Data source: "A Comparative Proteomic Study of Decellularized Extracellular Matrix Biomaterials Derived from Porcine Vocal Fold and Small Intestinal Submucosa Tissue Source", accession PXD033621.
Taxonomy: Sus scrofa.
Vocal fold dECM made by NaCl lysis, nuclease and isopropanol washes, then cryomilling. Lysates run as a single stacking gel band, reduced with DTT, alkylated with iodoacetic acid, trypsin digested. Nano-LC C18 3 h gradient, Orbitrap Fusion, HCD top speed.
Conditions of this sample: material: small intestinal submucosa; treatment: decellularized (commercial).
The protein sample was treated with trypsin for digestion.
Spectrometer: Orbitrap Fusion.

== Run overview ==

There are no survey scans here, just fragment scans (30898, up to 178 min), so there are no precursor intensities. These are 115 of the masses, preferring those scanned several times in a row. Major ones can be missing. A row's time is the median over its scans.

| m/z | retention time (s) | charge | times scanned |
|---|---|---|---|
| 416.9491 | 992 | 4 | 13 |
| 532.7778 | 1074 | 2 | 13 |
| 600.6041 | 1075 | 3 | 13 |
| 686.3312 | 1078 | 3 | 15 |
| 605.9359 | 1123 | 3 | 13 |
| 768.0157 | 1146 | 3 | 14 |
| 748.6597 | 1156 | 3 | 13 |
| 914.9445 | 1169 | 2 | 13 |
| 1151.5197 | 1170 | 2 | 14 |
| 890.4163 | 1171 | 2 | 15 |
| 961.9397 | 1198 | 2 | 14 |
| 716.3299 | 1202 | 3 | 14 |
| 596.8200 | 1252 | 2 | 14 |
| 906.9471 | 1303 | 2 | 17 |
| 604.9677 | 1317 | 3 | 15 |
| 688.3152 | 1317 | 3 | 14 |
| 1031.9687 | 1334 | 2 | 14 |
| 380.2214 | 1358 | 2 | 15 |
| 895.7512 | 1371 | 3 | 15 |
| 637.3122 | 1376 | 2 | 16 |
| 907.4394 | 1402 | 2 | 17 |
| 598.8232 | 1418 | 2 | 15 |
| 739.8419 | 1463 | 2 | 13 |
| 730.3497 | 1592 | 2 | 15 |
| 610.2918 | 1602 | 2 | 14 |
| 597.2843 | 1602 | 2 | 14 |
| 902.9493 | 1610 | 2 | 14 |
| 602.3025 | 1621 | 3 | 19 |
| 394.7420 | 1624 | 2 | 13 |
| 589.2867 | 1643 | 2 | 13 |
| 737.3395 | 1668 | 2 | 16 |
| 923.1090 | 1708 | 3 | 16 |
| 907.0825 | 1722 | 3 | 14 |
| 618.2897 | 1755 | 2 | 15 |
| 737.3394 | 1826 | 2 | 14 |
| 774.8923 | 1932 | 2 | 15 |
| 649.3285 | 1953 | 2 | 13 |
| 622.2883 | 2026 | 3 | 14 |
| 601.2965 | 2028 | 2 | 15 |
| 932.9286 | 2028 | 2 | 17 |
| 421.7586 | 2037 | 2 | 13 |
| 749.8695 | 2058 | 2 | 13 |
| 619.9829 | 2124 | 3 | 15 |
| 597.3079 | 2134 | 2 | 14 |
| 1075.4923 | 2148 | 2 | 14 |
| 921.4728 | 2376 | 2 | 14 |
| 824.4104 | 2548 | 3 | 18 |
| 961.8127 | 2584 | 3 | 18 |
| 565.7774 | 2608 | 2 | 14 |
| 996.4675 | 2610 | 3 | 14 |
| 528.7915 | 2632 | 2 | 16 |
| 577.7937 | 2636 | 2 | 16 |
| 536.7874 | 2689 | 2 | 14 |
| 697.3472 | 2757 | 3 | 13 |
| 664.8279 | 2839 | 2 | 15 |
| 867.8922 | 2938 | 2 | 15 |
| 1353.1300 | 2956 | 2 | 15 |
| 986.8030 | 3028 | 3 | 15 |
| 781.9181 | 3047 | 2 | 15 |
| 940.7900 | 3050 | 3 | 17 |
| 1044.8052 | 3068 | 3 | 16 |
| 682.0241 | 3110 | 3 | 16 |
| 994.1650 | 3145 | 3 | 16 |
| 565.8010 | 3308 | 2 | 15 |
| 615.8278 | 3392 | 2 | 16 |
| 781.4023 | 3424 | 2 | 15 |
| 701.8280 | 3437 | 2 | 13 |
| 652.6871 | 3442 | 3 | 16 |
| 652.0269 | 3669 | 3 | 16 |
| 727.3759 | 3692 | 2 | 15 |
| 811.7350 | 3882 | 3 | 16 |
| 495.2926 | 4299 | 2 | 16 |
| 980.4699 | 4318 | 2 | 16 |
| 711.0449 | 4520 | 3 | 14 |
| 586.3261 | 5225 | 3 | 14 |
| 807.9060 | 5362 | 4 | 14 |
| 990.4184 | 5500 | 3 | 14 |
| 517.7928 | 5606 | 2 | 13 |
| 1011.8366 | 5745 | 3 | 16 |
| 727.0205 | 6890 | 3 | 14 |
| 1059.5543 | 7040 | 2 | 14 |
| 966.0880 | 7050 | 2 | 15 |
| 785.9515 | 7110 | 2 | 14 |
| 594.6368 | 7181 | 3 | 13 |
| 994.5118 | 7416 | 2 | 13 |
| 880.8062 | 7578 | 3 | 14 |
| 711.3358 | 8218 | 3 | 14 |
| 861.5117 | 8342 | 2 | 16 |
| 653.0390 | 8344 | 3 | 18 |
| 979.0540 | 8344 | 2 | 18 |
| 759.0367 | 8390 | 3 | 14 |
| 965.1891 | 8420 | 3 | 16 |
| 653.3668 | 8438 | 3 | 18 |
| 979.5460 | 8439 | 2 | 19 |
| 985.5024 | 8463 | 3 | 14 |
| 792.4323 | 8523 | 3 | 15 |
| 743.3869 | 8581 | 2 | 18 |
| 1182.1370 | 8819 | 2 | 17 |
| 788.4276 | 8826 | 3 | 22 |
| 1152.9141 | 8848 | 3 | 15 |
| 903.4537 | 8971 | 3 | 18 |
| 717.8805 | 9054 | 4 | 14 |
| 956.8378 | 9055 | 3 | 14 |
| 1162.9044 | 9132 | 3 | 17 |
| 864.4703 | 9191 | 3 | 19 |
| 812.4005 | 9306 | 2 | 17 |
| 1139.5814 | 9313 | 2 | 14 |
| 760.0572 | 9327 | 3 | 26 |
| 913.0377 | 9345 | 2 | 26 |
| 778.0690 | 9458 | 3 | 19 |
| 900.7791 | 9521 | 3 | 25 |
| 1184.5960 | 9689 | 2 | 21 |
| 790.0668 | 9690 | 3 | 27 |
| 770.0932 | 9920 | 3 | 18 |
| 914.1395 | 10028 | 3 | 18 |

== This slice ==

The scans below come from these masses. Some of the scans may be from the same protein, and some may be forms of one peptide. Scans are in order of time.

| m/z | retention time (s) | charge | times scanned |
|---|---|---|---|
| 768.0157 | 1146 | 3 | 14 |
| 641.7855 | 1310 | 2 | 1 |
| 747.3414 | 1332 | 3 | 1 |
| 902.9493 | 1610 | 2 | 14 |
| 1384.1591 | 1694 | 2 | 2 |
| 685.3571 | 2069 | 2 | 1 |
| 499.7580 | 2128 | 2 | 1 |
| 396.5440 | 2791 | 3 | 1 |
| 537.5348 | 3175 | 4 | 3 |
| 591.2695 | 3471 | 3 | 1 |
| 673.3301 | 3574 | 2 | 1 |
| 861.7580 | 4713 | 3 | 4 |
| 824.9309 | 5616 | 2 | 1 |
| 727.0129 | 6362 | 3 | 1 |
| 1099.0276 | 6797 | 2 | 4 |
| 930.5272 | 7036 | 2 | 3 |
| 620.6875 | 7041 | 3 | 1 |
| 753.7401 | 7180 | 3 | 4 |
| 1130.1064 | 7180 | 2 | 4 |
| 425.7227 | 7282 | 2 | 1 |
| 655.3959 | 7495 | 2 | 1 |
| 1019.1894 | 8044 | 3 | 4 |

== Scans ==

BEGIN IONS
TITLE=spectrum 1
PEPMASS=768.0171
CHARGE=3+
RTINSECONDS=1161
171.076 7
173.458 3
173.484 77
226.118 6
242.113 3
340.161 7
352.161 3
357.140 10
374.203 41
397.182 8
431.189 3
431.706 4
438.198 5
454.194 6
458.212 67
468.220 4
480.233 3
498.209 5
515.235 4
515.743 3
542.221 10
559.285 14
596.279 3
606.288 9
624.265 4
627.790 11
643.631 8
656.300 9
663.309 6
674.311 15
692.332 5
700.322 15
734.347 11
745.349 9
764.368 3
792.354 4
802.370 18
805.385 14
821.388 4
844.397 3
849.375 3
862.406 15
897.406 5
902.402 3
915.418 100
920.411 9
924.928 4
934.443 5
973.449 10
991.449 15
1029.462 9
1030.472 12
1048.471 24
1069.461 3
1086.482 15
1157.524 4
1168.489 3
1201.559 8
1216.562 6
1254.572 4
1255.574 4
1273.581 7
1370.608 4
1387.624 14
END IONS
Best hit: unidentified

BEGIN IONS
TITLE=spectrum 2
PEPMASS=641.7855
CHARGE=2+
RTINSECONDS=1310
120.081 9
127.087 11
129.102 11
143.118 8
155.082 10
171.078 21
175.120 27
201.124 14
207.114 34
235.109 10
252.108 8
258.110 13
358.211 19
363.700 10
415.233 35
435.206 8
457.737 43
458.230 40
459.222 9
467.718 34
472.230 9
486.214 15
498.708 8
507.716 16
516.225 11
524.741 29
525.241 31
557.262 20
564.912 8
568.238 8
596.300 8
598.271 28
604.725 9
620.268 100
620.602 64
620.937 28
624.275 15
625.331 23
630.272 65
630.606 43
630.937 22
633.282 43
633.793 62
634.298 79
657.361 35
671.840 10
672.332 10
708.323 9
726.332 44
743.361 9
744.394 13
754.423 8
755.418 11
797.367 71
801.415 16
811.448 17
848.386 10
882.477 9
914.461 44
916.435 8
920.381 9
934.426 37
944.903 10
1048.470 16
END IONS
Best hit: SFNHAQYVC[+58.0055]R, very strong, 99%
Annotated peaks:
| m/z | ion |
|---|---|
| 175.120 | y1 |
| 435.206 | y3 |
| 598.271 | y4 |
| 726.332 | y5 |
| 797.367 | y6 |
| 934.426 | y7 |
| 467.718 | y7^2 |
| 1048.470 | y8 |
| 524.741 | y8^2 |
| 235.109 | b2 |
| 486.214 | b4 |
| 848.386 | b7 |
| 516.225 | y8-NH3^2 |
| 207.114 | a2 |
| 633.282 | precursor-NH3^2 |
| 120.081 | imm F |
| 525.241 | y8^2 iso1 |

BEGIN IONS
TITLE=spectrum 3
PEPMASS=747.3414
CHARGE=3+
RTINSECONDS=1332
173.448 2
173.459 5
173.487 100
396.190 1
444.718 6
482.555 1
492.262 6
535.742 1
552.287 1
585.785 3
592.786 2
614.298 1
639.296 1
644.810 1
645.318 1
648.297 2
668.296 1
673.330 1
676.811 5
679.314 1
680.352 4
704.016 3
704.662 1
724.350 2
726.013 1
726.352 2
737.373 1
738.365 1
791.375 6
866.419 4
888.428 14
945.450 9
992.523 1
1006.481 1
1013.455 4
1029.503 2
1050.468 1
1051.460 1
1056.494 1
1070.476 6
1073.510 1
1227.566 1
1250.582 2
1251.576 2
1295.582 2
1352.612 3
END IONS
Best hit: RGPP[+15.9949]GAQGEM[+15.9949]GPQGPP[+15.9949]GEP[+15.9949]GFR, moderate, 70%
Annotated peaks:
| m/z | ion |
|---|---|
| 492.262 | y4 |
| 791.375 | y7 |
| 396.190 | y7^2 |
| 888.428 | y8 |
| 444.718 | y8^2 |
| 945.450 | y9 |
| 1073.510 | y10 |
| 585.785 | y11^2 |
| 614.298 | y12^2 |
| 680.352 | b7 |
| 737.373 | b8 |
| 866.419 | b9 |
| 1013.455 | b10 |
| 1070.476 | b11 |
| 535.742 | b11^2 |
| 1295.582 | b13 |
| 648.297 | b13^2 |
| 1352.612 | b14 |
| 676.811 | b14^2 |
| 1006.481 | b11-CH4SO |
| 639.296 | b13-H2O^2 |
| 668.296 | b14-NH3^2 |
| 726.013 | precursor-CH4SO^3 |
| 726.352 | precursor-CH4SO^3 iso1 |

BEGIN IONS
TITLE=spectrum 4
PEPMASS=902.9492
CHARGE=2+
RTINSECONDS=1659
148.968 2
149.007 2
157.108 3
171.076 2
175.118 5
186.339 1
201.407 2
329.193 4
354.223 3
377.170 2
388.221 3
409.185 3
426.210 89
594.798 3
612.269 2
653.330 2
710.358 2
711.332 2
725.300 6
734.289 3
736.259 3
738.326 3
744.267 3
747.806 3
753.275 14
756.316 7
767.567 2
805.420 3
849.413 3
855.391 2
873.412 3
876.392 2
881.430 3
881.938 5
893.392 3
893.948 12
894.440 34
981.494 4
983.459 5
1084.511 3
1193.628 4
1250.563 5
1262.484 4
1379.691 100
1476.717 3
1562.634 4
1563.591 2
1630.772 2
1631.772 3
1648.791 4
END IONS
Best hit: unassigned

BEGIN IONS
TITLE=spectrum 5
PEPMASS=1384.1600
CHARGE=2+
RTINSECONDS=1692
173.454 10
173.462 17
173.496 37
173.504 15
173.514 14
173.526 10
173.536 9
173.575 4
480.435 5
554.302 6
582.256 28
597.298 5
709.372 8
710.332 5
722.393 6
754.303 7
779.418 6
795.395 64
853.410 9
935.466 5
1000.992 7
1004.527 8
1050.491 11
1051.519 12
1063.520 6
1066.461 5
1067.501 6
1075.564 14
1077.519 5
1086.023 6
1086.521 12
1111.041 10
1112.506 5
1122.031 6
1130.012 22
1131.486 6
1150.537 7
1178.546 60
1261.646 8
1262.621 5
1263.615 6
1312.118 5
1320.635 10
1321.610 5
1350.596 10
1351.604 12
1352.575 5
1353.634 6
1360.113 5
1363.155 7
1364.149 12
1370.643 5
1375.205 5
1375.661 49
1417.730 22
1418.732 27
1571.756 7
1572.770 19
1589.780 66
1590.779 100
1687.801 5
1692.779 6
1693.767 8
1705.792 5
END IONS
Best hit: NEYVTSPYRPYC[+58.0055]PPVSTETPPRR, very weak, 35%
Annotated peaks:
| m/z | ion |
|---|---|
| 1262.621 | y21^2 |
| 1370.643 | b11 |
| 1353.634 | b11-NH3 |
| 1375.661 | precursor-NH3^2 |

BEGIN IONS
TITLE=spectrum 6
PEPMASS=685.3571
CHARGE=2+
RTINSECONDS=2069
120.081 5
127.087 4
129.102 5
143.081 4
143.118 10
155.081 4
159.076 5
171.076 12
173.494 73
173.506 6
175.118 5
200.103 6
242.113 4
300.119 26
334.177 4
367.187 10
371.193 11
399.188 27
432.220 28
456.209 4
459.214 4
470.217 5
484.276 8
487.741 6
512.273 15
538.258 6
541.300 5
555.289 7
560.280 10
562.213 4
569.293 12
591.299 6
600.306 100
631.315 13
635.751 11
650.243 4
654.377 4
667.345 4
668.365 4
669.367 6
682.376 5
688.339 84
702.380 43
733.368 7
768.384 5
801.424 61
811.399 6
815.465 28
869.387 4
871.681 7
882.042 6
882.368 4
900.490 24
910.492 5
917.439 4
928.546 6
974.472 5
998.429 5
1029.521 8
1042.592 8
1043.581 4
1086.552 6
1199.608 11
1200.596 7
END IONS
Best hit: GLP[+15.9949]GEVLGAQP[+15.9949]GSR, moderate, 75%
Annotated peaks:
| m/z | ion |
|---|---|
| 175.118 | y1 |
| 432.220 | y4 |
| 560.280 | y5 |
| 631.315 | y6 |
| 688.339 | y7 |
| 801.424 | y8 |
| 900.490 | y9 |
| 1029.521 | y10 |
| 1086.552 | y11 |
| 1199.608 | y12 |
| 600.306 | y12^2 |
| 470.217 | b5 |
| 569.293 | b6 |
| 682.376 | b7 |
| 591.299 | y12-H2O^2 |
| 143.118 | a2 |
| 541.300 | a6 |
| 143.081 | internal P[+15.9949]G-CO |
| 171.076 | internal P[+15.9949]G |
| 200.103 | internal AQ |
| 242.113 | internal QP[+15.9949] |
| 300.119 | internal P[+15.9949]GE |
| 399.188 | internal P[+15.9949]GEV |
| 512.273 | internal P[+15.9949]GEVL |

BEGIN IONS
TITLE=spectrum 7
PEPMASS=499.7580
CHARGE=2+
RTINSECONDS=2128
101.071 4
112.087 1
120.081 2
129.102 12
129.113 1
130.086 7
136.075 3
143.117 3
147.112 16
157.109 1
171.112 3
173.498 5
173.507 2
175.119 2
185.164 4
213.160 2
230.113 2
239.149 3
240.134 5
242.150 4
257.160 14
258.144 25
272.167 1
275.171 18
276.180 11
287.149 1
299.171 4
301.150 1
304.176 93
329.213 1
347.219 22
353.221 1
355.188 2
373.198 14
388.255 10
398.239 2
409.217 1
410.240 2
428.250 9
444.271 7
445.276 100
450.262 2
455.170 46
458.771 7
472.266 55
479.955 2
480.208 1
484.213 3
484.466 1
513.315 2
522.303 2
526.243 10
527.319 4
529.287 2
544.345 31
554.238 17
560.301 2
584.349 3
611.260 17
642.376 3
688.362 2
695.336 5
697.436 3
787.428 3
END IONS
Best hit: RFC[+47.9847]VGLQK, strong, 90%
Annotated peaks:
| m/z | ion |
|---|---|
| 147.112 | y1 |
| 275.171 | y2 |
| 388.255 | y3 |
| 445.276 | y4 |
| 544.345 | y5 |
| 695.336 | y6 |
| 304.176 | b2 |
| 455.170 | b3 |
| 554.238 | b4 |
| 611.260 | b5 |
| 129.102 | y1-H2O |
| 130.086 | y1-NH3 |
| 257.160 | y2-H2O |
| 258.144 | y2-NH3 |
| 428.250 | y4-NH3 |
| 527.319 | y5-NH3 |
| 287.149 | b2-NH3 |
| 129.113 | a1 |
| 276.180 | a2 |
| 526.243 | a4 |
| 143.117 | internal GL-CO |
| 171.112 | internal GL |
| 242.150 | internal LQ |
| 299.171 | internal GLQ |
| 398.239 | internal VGLQ |
| 101.071 | imm Q |
| 112.087 | imm R-NH3 |
| 120.081 | imm F |

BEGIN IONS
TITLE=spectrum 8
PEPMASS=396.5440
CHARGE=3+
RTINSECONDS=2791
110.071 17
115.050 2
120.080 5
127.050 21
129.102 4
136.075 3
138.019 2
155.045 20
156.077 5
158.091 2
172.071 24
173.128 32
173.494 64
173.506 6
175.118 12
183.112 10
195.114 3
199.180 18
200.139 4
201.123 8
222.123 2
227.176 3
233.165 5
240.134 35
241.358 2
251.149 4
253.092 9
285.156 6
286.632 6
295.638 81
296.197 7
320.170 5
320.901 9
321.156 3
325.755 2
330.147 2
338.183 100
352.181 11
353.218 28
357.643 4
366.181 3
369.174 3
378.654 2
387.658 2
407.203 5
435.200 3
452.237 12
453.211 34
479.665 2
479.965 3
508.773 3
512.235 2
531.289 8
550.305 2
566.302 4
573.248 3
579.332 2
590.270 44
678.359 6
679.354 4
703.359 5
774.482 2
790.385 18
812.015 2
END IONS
Best hit: GNLISIHN[+0.9840]YR, very strong, 99%
Annotated peaks:
| m/z | ion |
|---|---|
| 175.118 | y1 |
| 338.183 | y2 |
| 453.211 | y3 |
| 590.270 | y4 |
| 295.638 | y4^2 |
| 703.359 | y5 |
| 352.181 | y5^2 |
| 790.385 | y6 |
| 452.237 | y7^2 |
| 508.773 | y8^2 |
| 172.071 | b2 |
| 285.156 | b3 |
| 158.091 | y1-NH3 |
| 320.170 | y2-H2O |
| 321.156 | y2-NH3 |
| 435.200 | y3-H2O |
| 573.248 | y4-NH3 |
| 155.045 | b2-NH3 |
| 173.128 | internal IS-CO |
| 183.112 | internal IS-H2O |
| 199.180 | internal LI-CO |
| 201.123 | internal IS |
| 227.176 | internal LI |
| 251.149 | internal IH |
| 253.092 | internal HN[+0.9840] |
| 110.071 | imm H |
| 136.075 | imm Y |

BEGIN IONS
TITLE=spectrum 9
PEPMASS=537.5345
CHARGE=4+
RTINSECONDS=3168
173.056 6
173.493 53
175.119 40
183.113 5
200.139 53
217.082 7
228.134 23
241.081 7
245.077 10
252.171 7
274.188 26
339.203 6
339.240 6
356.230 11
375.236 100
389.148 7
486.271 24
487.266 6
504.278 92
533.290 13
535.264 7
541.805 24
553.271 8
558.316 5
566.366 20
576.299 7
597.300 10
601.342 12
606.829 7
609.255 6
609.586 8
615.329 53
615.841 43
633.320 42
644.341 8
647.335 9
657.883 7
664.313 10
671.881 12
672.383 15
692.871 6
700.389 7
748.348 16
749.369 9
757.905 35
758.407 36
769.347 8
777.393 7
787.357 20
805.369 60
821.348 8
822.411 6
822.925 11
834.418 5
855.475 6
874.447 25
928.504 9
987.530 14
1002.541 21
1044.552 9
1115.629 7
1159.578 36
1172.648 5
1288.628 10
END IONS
Best hit: NLKPIKPM[+31.9898]QFLGDEETVR, strong, 85%
Annotated peaks:
| m/z | ion |
|---|---|
| 175.119 | y1 |
| 274.188 | y2 |
| 375.236 | y3 |
| 504.278 | y4 |
| 633.320 | y5 |
| 748.348 | y6 |
| 805.369 | y7 |
| 228.134 | b2 |
| 356.230 | b3 |
| 566.366 | b5 |
| 541.805 | b9^2 |
| 671.881 | b11^2 |
| 700.389 | b12^2 |
| 757.905 | b13^2 |
| 486.271 | y4-H2O |
| 787.357 | y7-H2O |
| 339.203 | b3-NH3 |
| 533.290 | b9-NH3^2 |
| 606.829 | b10-NH3^2 |
| 200.139 | a2 |
| 173.056 | internal GD |
| 217.082 | internal DE-CO |
| 245.077 | internal DE |
| 339.240 | internal LKP |
| 389.148 | internal PM[+31.9898]Q |
| 672.383 | b11^2 iso1 |
| 758.407 | b13^2 iso1 |

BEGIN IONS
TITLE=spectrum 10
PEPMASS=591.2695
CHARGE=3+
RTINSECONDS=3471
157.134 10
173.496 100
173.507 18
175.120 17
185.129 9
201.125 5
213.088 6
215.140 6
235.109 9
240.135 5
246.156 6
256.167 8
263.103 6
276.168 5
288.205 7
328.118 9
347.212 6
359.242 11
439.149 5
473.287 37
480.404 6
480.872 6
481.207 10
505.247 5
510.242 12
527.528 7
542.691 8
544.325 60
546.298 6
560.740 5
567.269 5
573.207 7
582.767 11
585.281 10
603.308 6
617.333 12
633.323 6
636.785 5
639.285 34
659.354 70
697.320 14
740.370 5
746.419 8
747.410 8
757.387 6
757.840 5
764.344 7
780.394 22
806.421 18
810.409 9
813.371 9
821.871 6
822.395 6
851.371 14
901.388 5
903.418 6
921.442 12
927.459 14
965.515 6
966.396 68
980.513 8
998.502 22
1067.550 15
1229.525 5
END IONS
Best hit: KFAM[+31.9898]EPDDFDANALR, strong, 90%
Annotated peaks:
| m/z | ion |
|---|---|
| 175.120 | y1 |
| 288.205 | y2 |
| 359.242 | y3 |
| 473.287 | y4 |
| 544.325 | y5 |
| 659.354 | y6 |
| 806.421 | y7 |
| 921.442 | y8 |
| 567.269 | y10^2 |
| 347.212 | b3 |
| 510.242 | b4 |
| 639.285 | b5 |
| 851.371 | b7 |
| 966.396 | b8 |
| 157.134 | internal AL-CO |
| 185.129 | internal AL |
| 213.088 | internal PD |
| 235.109 | internal DF-CO |
| 263.103 | internal DF |
| 328.118 | internal PDD |

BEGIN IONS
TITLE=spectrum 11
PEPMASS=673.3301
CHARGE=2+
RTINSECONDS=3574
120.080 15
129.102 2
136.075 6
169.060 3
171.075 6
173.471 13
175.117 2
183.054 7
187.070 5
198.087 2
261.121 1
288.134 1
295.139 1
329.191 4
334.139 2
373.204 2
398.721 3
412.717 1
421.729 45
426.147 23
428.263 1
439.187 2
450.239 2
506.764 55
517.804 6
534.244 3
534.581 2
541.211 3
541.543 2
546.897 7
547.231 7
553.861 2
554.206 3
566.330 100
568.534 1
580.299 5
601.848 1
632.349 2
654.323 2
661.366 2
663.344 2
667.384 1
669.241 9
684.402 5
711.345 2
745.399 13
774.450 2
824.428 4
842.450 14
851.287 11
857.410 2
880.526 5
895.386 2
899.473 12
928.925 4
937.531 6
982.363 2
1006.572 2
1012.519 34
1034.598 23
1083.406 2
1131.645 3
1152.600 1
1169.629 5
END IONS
Best hit: EGFP[+15.9949]GPP[+15.9949]GFVGPR, moderate, 75%
Annotated peaks:
| m/z | ion |
|---|---|
| 175.117 | y1 |
| 329.191 | y3 |
| 428.263 | y4 |
| 632.349 | y6 |
| 745.399 | y7 |
| 373.204 | y7^2 |
| 842.450 | y8 |
| 421.729 | y8^2 |
| 899.473 | y9 |
| 450.239 | y9^2 |
| 1012.519 | y10 |
| 506.764 | y10^2 |
| 580.299 | y11^2 |
| 187.070 | b2 |
| 334.139 | b3 |
| 169.060 | b2-H2O |
| 171.075 | internal P[+15.9949]G |
| 261.121 | internal FP[+15.9949] |
| 120.080 | imm F |

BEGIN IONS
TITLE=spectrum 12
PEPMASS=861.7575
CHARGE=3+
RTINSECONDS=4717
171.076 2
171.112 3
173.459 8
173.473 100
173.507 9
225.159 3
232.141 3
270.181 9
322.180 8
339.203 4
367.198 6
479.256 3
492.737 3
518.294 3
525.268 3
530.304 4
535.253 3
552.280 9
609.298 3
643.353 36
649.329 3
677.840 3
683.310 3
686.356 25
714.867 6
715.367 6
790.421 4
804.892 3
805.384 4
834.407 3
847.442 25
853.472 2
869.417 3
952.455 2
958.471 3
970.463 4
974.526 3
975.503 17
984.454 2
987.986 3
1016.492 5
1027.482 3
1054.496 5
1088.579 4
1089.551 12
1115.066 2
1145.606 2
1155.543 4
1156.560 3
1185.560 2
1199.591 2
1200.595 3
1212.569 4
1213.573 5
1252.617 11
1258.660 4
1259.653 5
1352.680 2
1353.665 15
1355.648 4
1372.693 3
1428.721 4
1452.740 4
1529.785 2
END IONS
Best hit: GQP[+15.9949]GPVGPQGYTGP[+15.9949]P[+15.9949]GLQGFP[+15.9949]GLQGR, moderate, 65%
Annotated peaks:
| m/z | ion |
|---|---|
| 232.141 | y2 |
| 530.304 | y5 |
| 643.353 | y6 |
| 322.180 | y6^2 |
| 790.421 | y7 |
| 847.442 | y8 |
| 975.503 | y9 |
| 1088.579 | y10 |
| 1145.606 | y11 |
| 1258.660 | y12 |
| 686.356 | y13^2 |
| 1428.721 | y14 |
| 714.867 | y14^2 |
| 1529.785 | y15 |
| 987.986 | y19^2 |
| 1016.492 | y20^2 |
| 1199.591 | y24^2 |
| 552.280 | b6 |
| 609.298 | b7 |
| 834.407 | b9 |
| 1054.496 | b11 |
| 1155.543 | b12 |
| 1212.569 | b13 |
| 958.471 | y9-NH3 |
| 677.840 | y13-NH3^2 |
| 535.253 | b6-NH3 |
| 171.076 | internal P[+15.9949]G |
| 171.112 | internal GL |
| 367.198 | internal P[+15.9949]GPV |
| 525.268 | internal P[+15.9949]P[+15.9949]GLQ |
| 715.367 | y14^2 iso1 |
| 1213.573 | b13 iso1 |
| 1259.653 | y12 iso1 |

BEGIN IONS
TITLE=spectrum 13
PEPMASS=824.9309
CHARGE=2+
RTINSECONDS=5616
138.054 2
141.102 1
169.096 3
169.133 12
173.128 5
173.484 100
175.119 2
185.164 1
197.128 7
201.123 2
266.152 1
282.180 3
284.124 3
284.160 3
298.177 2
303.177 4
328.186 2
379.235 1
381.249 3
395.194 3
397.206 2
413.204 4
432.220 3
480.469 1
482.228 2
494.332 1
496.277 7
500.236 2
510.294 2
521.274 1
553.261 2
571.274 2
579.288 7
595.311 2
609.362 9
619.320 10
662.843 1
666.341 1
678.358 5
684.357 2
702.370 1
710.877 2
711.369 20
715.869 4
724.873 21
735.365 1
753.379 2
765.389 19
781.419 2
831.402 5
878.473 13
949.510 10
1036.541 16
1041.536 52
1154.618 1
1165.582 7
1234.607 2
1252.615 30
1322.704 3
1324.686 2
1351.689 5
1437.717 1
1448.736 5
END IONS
Best hit: SLPVSESALSVFEQR, very strong, 99%
Annotated peaks:
| m/z | ion |
|---|---|
| 175.119 | y1 |
| 303.177 | y2 |
| 432.220 | y3 |
| 579.288 | y4 |
| 678.358 | y5 |
| 765.389 | y6 |
| 878.473 | y7 |
| 949.510 | y8 |
| 1036.541 | y9 |
| 1165.582 | y10 |
| 1252.615 | y11 |
| 1351.689 | y12 |
| 1448.736 | y13 |
| 724.873 | y13^2 |
| 781.419 | y14^2 |
| 201.123 | b2 |
| 298.177 | b3 |
| 1234.607 | y11-H2O |
| 715.869 | y13-H2O^2 |
| 379.235 | b4-H2O |
| 595.311 | b6-H2O |
| 753.379 | b8-H2O |
| 173.128 | a2 |
| 266.152 | internal PVS-H2O |
| 284.160 | internal PVS |
| 413.204 | internal PVSE |
| 500.236 | internal PVSES |
| 571.274 | internal PVSESA |
Probable co-eluting peptide: VLDPAIPIPDPYSPR, 2+, precursor 825.45. Ions: b3 328.186, b5 496.277, b6 609.362, y5 619.320, y7 831.402, y9 1041.536, y10 1154.618, y12 1322.704

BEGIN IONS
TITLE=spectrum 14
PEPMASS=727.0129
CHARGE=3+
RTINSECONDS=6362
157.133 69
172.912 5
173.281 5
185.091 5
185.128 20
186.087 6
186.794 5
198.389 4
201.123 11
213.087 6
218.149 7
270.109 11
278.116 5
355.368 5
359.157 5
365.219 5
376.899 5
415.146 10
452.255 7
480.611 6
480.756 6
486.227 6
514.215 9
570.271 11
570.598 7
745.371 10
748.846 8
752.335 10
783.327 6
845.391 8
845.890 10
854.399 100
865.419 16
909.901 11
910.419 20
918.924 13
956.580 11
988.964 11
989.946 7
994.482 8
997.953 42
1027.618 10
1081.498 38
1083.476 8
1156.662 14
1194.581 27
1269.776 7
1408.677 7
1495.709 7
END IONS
Best hit: AIGTEPDSDVLSEIM[+15.9949]H[+15.9949]SFAK, strong, 90%
Annotated peaks:
| m/z | ion |
|---|---|
| 218.149 | y2 |
| 365.219 | y3 |
| 452.255 | y4 |
| 752.335 | y6 |
| 865.419 | y7 |
| 1081.498 | y9 |
| 1194.581 | y10 |
| 1408.677 | y12 |
| 1495.709 | y13 |
| 854.399 | y15^2 |
| 918.924 | y16^2 |
| 997.953 | y18^2 |
| 185.128 | b2 |
| 201.123 | y2-NH3 |
| 845.391 | y15-H2O^2 |
| 845.890 | y15-NH3^2 |
| 157.133 | a2 |
| 185.091 | internal PD-CO |
| 213.087 | internal PD |
| 415.146 | internal PDSD |
| 514.215 | internal PDSDV |

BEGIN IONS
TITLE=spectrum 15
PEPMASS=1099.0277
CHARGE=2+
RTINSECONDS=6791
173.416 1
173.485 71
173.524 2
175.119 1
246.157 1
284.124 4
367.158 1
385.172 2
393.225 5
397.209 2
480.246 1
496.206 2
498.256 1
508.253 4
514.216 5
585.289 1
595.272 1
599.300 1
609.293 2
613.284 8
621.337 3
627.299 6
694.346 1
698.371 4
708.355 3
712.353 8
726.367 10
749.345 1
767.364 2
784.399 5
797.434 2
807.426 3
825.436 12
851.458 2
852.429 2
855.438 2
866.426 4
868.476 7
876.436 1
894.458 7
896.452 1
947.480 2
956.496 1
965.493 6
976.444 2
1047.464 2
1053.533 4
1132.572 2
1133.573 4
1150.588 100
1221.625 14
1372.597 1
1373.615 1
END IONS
Best hit: LPADTEVVC[+47.9847]APPTAYIDFAR, strong, 90%
Annotated peaks:
| m/z | ion |
|---|---|
| 175.119 | y1 |
| 246.157 | y2 |
| 393.225 | y3 |
| 508.253 | y4 |
| 621.337 | y5 |
| 784.399 | y6 |
| 855.438 | y7 |
| 956.496 | y8 |
| 1053.533 | y9 |
| 1150.588 | y10 |
| 1221.625 | y11 |
| 397.209 | b4 |
| 498.256 | b5 |
| 627.299 | b6 |
| 726.367 | b7 |
| 825.436 | b8 |
| 1047.464 | b10 |
| 1132.572 | y10-H2O |
| 1133.573 | y10-NH3 |
| 480.246 | b5-H2O |
| 609.293 | b6-H2O |
| 708.355 | b7-H2O |
| 807.426 | b8-H2O |
| 599.300 | a6 |
| 698.371 | a7 |
| 284.124 | internal PAD |
| 385.172 | internal PADT |
| 514.216 | internal PADTE |
| 613.284 | internal PADTEV |

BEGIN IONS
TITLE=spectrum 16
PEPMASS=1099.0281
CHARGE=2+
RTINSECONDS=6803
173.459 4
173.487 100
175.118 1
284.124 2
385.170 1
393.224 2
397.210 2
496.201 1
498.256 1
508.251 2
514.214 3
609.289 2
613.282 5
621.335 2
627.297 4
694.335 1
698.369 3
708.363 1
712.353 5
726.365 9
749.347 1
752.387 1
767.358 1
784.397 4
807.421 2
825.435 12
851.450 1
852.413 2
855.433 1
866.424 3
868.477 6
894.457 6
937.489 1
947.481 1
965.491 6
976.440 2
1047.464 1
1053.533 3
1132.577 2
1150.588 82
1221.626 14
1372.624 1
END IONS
Same precursor as scan 15 and at about the same time. The peaks in common include that scan's y3, y4, y5, y6, y7, y9, y10 and y11.
Best hit: LPADTEVVC[+47.9847]APPTAYIDFAR, strong, 90%
Annotated peaks:
| m/z | ion |
|---|---|
| 175.118 | y1 |
| 393.224 | y3 |
| 508.251 | y4 |
| 621.335 | y5 |
| 784.397 | y6 |
| 855.433 | y7 |
| 1053.533 | y9 |
| 1150.588 | y10 |
| 1221.626 | y11 |
| 1372.624 | y12 |
| 397.210 | b4 |
| 498.256 | b5 |
| 627.297 | b6 |
| 726.365 | b7 |
| 825.435 | b8 |
| 1047.464 | b10 |
| 1132.577 | y10-H2O |
| 609.289 | b6-H2O |
| 807.421 | b8-H2O |
| 698.369 | a7 |
| 284.124 | internal PAD |
| 385.170 | internal PADT |
| 514.214 | internal PADTE |
| 613.282 | internal PADTEV |

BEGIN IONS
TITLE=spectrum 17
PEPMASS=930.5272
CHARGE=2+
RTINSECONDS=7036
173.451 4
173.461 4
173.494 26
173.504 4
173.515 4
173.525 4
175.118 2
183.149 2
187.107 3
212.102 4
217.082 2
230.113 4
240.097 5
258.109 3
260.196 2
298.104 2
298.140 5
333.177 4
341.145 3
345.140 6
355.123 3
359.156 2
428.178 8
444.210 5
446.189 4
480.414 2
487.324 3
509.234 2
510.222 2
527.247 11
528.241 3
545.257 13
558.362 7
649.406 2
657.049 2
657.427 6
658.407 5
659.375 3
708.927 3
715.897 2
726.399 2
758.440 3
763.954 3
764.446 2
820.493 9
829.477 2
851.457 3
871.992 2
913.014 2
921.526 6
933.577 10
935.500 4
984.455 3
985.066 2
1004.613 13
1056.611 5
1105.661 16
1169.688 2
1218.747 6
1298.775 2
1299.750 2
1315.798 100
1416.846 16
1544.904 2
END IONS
Best hit: VSEQTPLTALYVANLIK, very strong, 99%
Annotated peaks:
| m/z | ion |
|---|---|
| 260.196 | y2 |
| 487.324 | y4 |
| 558.362 | y5 |
| 657.427 | y6 |
| 820.493 | y7 |
| 933.577 | y8 |
| 1004.613 | y9 |
| 1105.661 | y10 |
| 1218.747 | y11 |
| 1315.798 | y12 |
| 658.407 | y12^2 |
| 1416.846 | y13 |
| 708.927 | y13^2 |
| 1544.904 | y14 |
| 187.107 | b2 |
| 444.210 | b4 |
| 545.257 | b5 |
| 1298.775 | y12-NH3 |
| 763.954 | y14-H2O^2 |
| 764.446 | y14-NH3^2 |
| 871.992 | y16-H2O^2 |
| 298.140 | b3-H2O |
| 527.247 | b5-H2O |
| 921.526 | precursor-H2O^2 |
| 212.102 | internal QT-H2O |
| 217.082 | internal SE |
| 230.113 | internal QT |
| 240.097 | internal EQ-H2O |
| 258.109 | internal EQ |
| 341.145 | internal EQT-H2O |
| 345.140 | internal SEQ |
| 359.156 | internal EQT |
| 446.189 | internal SEQT |
| 659.375 | internal PLTALY |

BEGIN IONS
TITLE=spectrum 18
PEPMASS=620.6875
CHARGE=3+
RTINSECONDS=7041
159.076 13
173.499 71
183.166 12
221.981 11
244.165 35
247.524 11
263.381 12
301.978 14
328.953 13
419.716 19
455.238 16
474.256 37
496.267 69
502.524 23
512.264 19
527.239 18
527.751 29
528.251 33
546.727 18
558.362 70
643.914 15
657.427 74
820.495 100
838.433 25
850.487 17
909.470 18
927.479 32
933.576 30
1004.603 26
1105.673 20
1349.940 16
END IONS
The same neutral mass as scan 17, in a different charge state and at about the same time. Recurring here: scan 17's y5, y6, y7, y8, y9 and y10.
Best hit: VSEQTPLTALYVANLIK, strong, 90%
Annotated peaks:
| m/z | ion |
|---|---|
| 244.165 | y4^2 |
| 558.362 | y5 |
| 657.427 | y6 |
| 820.495 | y7 |
| 933.576 | y8 |
| 1004.603 | y9 |
| 1105.673 | y10 |
| 927.479 | b9 |
| 527.239 | b5-H2O |
| 838.433 | b8-H2O |
| 909.470 | b9-H2O |

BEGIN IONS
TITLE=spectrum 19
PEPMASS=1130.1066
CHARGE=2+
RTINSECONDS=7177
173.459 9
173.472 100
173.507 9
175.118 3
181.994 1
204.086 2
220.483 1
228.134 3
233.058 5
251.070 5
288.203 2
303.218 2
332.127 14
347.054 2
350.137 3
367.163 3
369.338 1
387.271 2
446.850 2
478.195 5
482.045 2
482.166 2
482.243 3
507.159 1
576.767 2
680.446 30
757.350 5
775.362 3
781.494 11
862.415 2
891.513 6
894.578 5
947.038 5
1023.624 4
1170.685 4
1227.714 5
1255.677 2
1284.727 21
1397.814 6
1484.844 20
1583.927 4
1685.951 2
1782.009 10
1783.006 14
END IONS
Best hit: M[+31.9898]SVQPTVSLGGFEITPPVVLR, strong, 90%
Annotated peaks:
| m/z | ion |
|---|---|
| 175.118 | y1 |
| 288.203 | y2 |
| 387.271 | y3 |
| 680.446 | y6 |
| 781.494 | y7 |
| 894.578 | y8 |
| 1023.624 | y9 |
| 1170.685 | y10 |
| 1227.714 | y11 |
| 1284.727 | y12 |
| 1397.814 | y13 |
| 1484.844 | y14 |
| 1583.927 | y15 |
| 1782.009 | y17 |
| 891.513 | y17^2 |
| 251.070 | b2 |
| 350.137 | b3 |
| 478.195 | b4 |
| 775.362 | b7 |
| 947.038 | y18-NH3^2 |
| 233.058 | b2-H2O |
| 332.127 | b3-H2O |
| 757.350 | b7-H2O |
| 228.134 | internal VQ |
| 1783.006 | y17 iso1 |

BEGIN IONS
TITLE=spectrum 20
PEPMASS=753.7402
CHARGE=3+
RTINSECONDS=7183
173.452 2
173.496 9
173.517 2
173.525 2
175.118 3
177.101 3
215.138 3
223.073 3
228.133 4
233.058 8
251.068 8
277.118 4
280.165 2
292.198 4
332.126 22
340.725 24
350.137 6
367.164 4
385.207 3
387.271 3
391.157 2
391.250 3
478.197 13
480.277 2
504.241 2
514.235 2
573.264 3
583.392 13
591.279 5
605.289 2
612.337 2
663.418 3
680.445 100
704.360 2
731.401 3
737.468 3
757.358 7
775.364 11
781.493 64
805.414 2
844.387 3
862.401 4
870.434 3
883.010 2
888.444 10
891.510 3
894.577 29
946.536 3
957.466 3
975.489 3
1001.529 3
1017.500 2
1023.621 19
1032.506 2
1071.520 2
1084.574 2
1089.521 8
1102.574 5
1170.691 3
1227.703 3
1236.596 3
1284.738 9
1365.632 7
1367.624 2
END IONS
The same neutral mass as scan 19, in a different charge state and at about the same time. The peaks in common include scan 19's y6, y7, y8, y9, y10, y11, y12 and y17^2.
Best hit: M[+31.9898]SVQPTVSLGGFEITPPVVLR, strong, 90%
Annotated peaks:
| m/z | ion |
|---|---|
| 175.118 | y1 |
| 387.271 | y3 |
| 583.392 | y5 |
| 292.198 | y5^2 |
| 680.445 | y6 |
| 340.725 | y6^2 |
| 781.493 | y7 |
| 391.250 | y7^2 |
| 894.577 | y8 |
| 1023.621 | y9 |
| 1170.691 | y10 |
| 1227.703 | y11 |
| 1284.738 | y12 |
| 891.510 | y17^2 |
| 251.068 | b2 |
| 350.137 | b3 |
| 478.197 | b4 |
| 775.364 | b7 |
| 862.401 | b8 |
| 975.489 | b9 |
| 1032.506 | b10 |
| 1089.521 | b11 |
| 1236.596 | b12 |
| 1365.632 | b13 |
| 663.418 | y6-NH3 |
| 883.010 | y17-NH3^2 |
| 946.536 | y18-H2O^2 |
| 233.058 | b2-H2O |
| 332.126 | b3-H2O |
| 757.358 | b7-H2O |
| 844.387 | b8-H2O |
| 957.466 | b9-H2O |
| 1071.520 | b11-H2O |
| 223.073 | a2 |
| 215.138 | internal IT |
| 228.133 | internal VQ |
| 277.118 | internal FE |
| 385.207 | internal PTVS |

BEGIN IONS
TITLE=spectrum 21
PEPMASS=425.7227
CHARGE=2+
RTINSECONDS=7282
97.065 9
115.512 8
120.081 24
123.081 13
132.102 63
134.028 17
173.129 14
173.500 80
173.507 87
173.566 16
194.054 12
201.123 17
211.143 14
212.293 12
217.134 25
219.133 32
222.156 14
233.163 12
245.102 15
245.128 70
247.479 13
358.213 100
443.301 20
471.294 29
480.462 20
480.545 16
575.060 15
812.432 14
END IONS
Best hit: LPFIC[+58.0055]SI, very strong, 99%
Annotated peaks:
| m/z | ion |
|---|---|
| 132.102 | y1 |
| 219.133 | y2 |
| 211.143 | b2 |
| 358.213 | b3 |
| 471.294 | b4 |
| 201.123 | y2-H2O |
| 443.301 | a4 |
| 120.081 | imm F |

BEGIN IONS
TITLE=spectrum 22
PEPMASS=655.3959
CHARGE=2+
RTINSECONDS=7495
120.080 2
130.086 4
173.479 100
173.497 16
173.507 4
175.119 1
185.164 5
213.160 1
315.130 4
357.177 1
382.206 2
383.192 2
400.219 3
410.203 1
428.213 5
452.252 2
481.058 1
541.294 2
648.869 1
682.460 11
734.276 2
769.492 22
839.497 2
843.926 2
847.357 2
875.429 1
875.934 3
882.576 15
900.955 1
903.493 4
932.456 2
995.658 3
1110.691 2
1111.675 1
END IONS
Best hit: GAADLLSPLALLR, very strong, 99%
Annotated peaks:
| m/z | ion |
|---|---|
| 175.119 | y1 |
| 682.460 | y6 |
| 769.492 | y7 |
| 882.576 | y8 |
| 995.658 | y9 |
| 1110.691 | y10 |
| 315.130 | b4 |
| 428.213 | b5 |
| 541.294 | b6 |
| 410.203 | b5-H2O |
| 400.219 | a5 |

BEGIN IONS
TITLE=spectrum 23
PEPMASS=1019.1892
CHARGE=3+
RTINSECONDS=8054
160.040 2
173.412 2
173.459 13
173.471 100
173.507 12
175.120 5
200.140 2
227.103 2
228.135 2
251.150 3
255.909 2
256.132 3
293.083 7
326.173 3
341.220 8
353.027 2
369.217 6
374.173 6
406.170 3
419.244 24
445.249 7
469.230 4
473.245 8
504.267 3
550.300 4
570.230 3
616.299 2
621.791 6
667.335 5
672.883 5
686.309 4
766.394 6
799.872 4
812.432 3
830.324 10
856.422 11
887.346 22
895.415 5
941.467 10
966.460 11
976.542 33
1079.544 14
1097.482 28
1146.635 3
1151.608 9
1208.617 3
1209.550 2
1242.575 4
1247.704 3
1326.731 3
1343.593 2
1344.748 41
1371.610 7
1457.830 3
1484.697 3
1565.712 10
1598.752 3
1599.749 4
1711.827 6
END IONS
Best hit: HLEGLSEEAIM[+31.9898]ELNLPTGIPIVYELDK, strong, 90%
Annotated peaks:
| m/z | ion |
|---|---|
| 504.267 | y4 |
| 667.335 | y5 |
| 766.394 | y6 |
| 976.542 | y8 |
| 1146.635 | y10 |
| 1247.704 | y11 |
| 1344.748 | y12 |
| 672.883 | y12^2 |
| 1457.830 | y13 |
| 251.150 | b2 |
| 550.300 | b5 |
| 895.415 | b8 |
| 966.460 | b9 |
| 1079.544 | b10 |
| 1242.575 | b11 |
| 621.791 | b11^2 |
| 1371.610 | b12 |
| 686.309 | b12^2 |
| 1484.697 | b13 |
| 1598.752 | b14 |
| 799.872 | b14^2 |
| 1711.827 | b15 |
| 856.422 | b15^2 |
| 1326.731 | y12-H2O |
| 256.132 | internal PTG |
| 341.220 | internal LNL |
| 369.217 | internal LPTG |
| 1599.749 | b14 iso1 |

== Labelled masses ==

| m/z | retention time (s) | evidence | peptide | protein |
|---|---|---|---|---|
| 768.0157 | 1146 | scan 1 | unknown | - |
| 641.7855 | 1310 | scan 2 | SFNHAQYVC[+58.0055]R | Proteoglycan 3 (A0A480R359) |
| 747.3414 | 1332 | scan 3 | RGPP[+15.9949]GAQGEM[+15.9949]GPQGPP[+15.9949]GEP[+15.9949]GFR (uncertain) | COL4A2, if the peptide is right |
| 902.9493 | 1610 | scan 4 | unknown | - |
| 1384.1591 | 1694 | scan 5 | NEYVTSPYRPYC[+58.0055]PPVSTETPPRR (only a guess) | - |
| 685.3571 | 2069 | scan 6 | GLP[+15.9949]GEVLGAQP[+15.9949]GSR (uncertain) | COL4A2, if the peptide is right |
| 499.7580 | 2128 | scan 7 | RFC[+47.9847]VGLQK | CKM |
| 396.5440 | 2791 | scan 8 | GNLISIHN[+0.9840]YR | Proteoglycan 3 (A0A480R359) |
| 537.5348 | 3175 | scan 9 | NLKPIKPM[+31.9898]QFLGDEETVR | PGAM1 |
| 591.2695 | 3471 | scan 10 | KFAM[+31.9898]EPDDFDANALR | Protein disulfide-isomerase (A0A8D0U721) |
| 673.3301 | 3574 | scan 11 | EGFP[+15.9949]GPP[+15.9949]GFVGPR (uncertain) | COL4A2, if the peptide is right |
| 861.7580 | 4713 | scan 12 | GQP[+15.9949]GPVGPQGYTGP[+15.9949]P[+15.9949]GLQGFP[+15.9949]GLQGR (uncertain) | COL4A2, if the peptide is right |
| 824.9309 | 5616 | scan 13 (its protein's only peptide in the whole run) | SLPVSESALSVFEQR | C8G (rests on one peptide) |
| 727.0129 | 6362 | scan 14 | AIGTEPDSDVLSEIM[+15.9949]H[+15.9949]SFAK | IPO5 |
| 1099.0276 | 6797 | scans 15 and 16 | LPADTEVVC[+47.9847]APPTAYIDFAR | Triosephosphate isomerase (A0A8D1F0W1) |
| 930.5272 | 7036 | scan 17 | VSEQTPLTALYVANLIK | ALDH2 |
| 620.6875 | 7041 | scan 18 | VSEQTPLTALYVANLIK | ALDH2 |
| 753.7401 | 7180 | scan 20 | M[+31.9898]SVQPTVSLGGFEITPPVVLR | Nucleophosmin (A0A8D0Q4C3) |
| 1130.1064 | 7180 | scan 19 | M[+31.9898]SVQPTVSLGGFEITPPVVLR | Nucleophosmin (A0A8D0Q4C3) |
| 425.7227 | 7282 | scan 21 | LPFIC[+58.0055]SI | Proteoglycan 3 (A0A480R359) |
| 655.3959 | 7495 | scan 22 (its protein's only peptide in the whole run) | GAADLLSPLALLR | Major facilitator superfamily domain containing 10 (A0A8D0MWU5) (rests on one peptide) |
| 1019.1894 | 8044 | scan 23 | HLEGLSEEAIM[+31.9898]ELNLPTGIPIVYELDK | PGAM1 |

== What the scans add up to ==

- Scans 2, 8 and 21: 3 peptides of Proteoglycan 3 (A0A480R359). These scans cover residues 119-128, 133-142 and 218-224 of its 224 residues.
- Scans 9 and 23: 2 peptides of Phosphoglycerate mutase (PGAM1, A0A8D0Z3F2). These scans cover residues 196-240 of its 262 residues.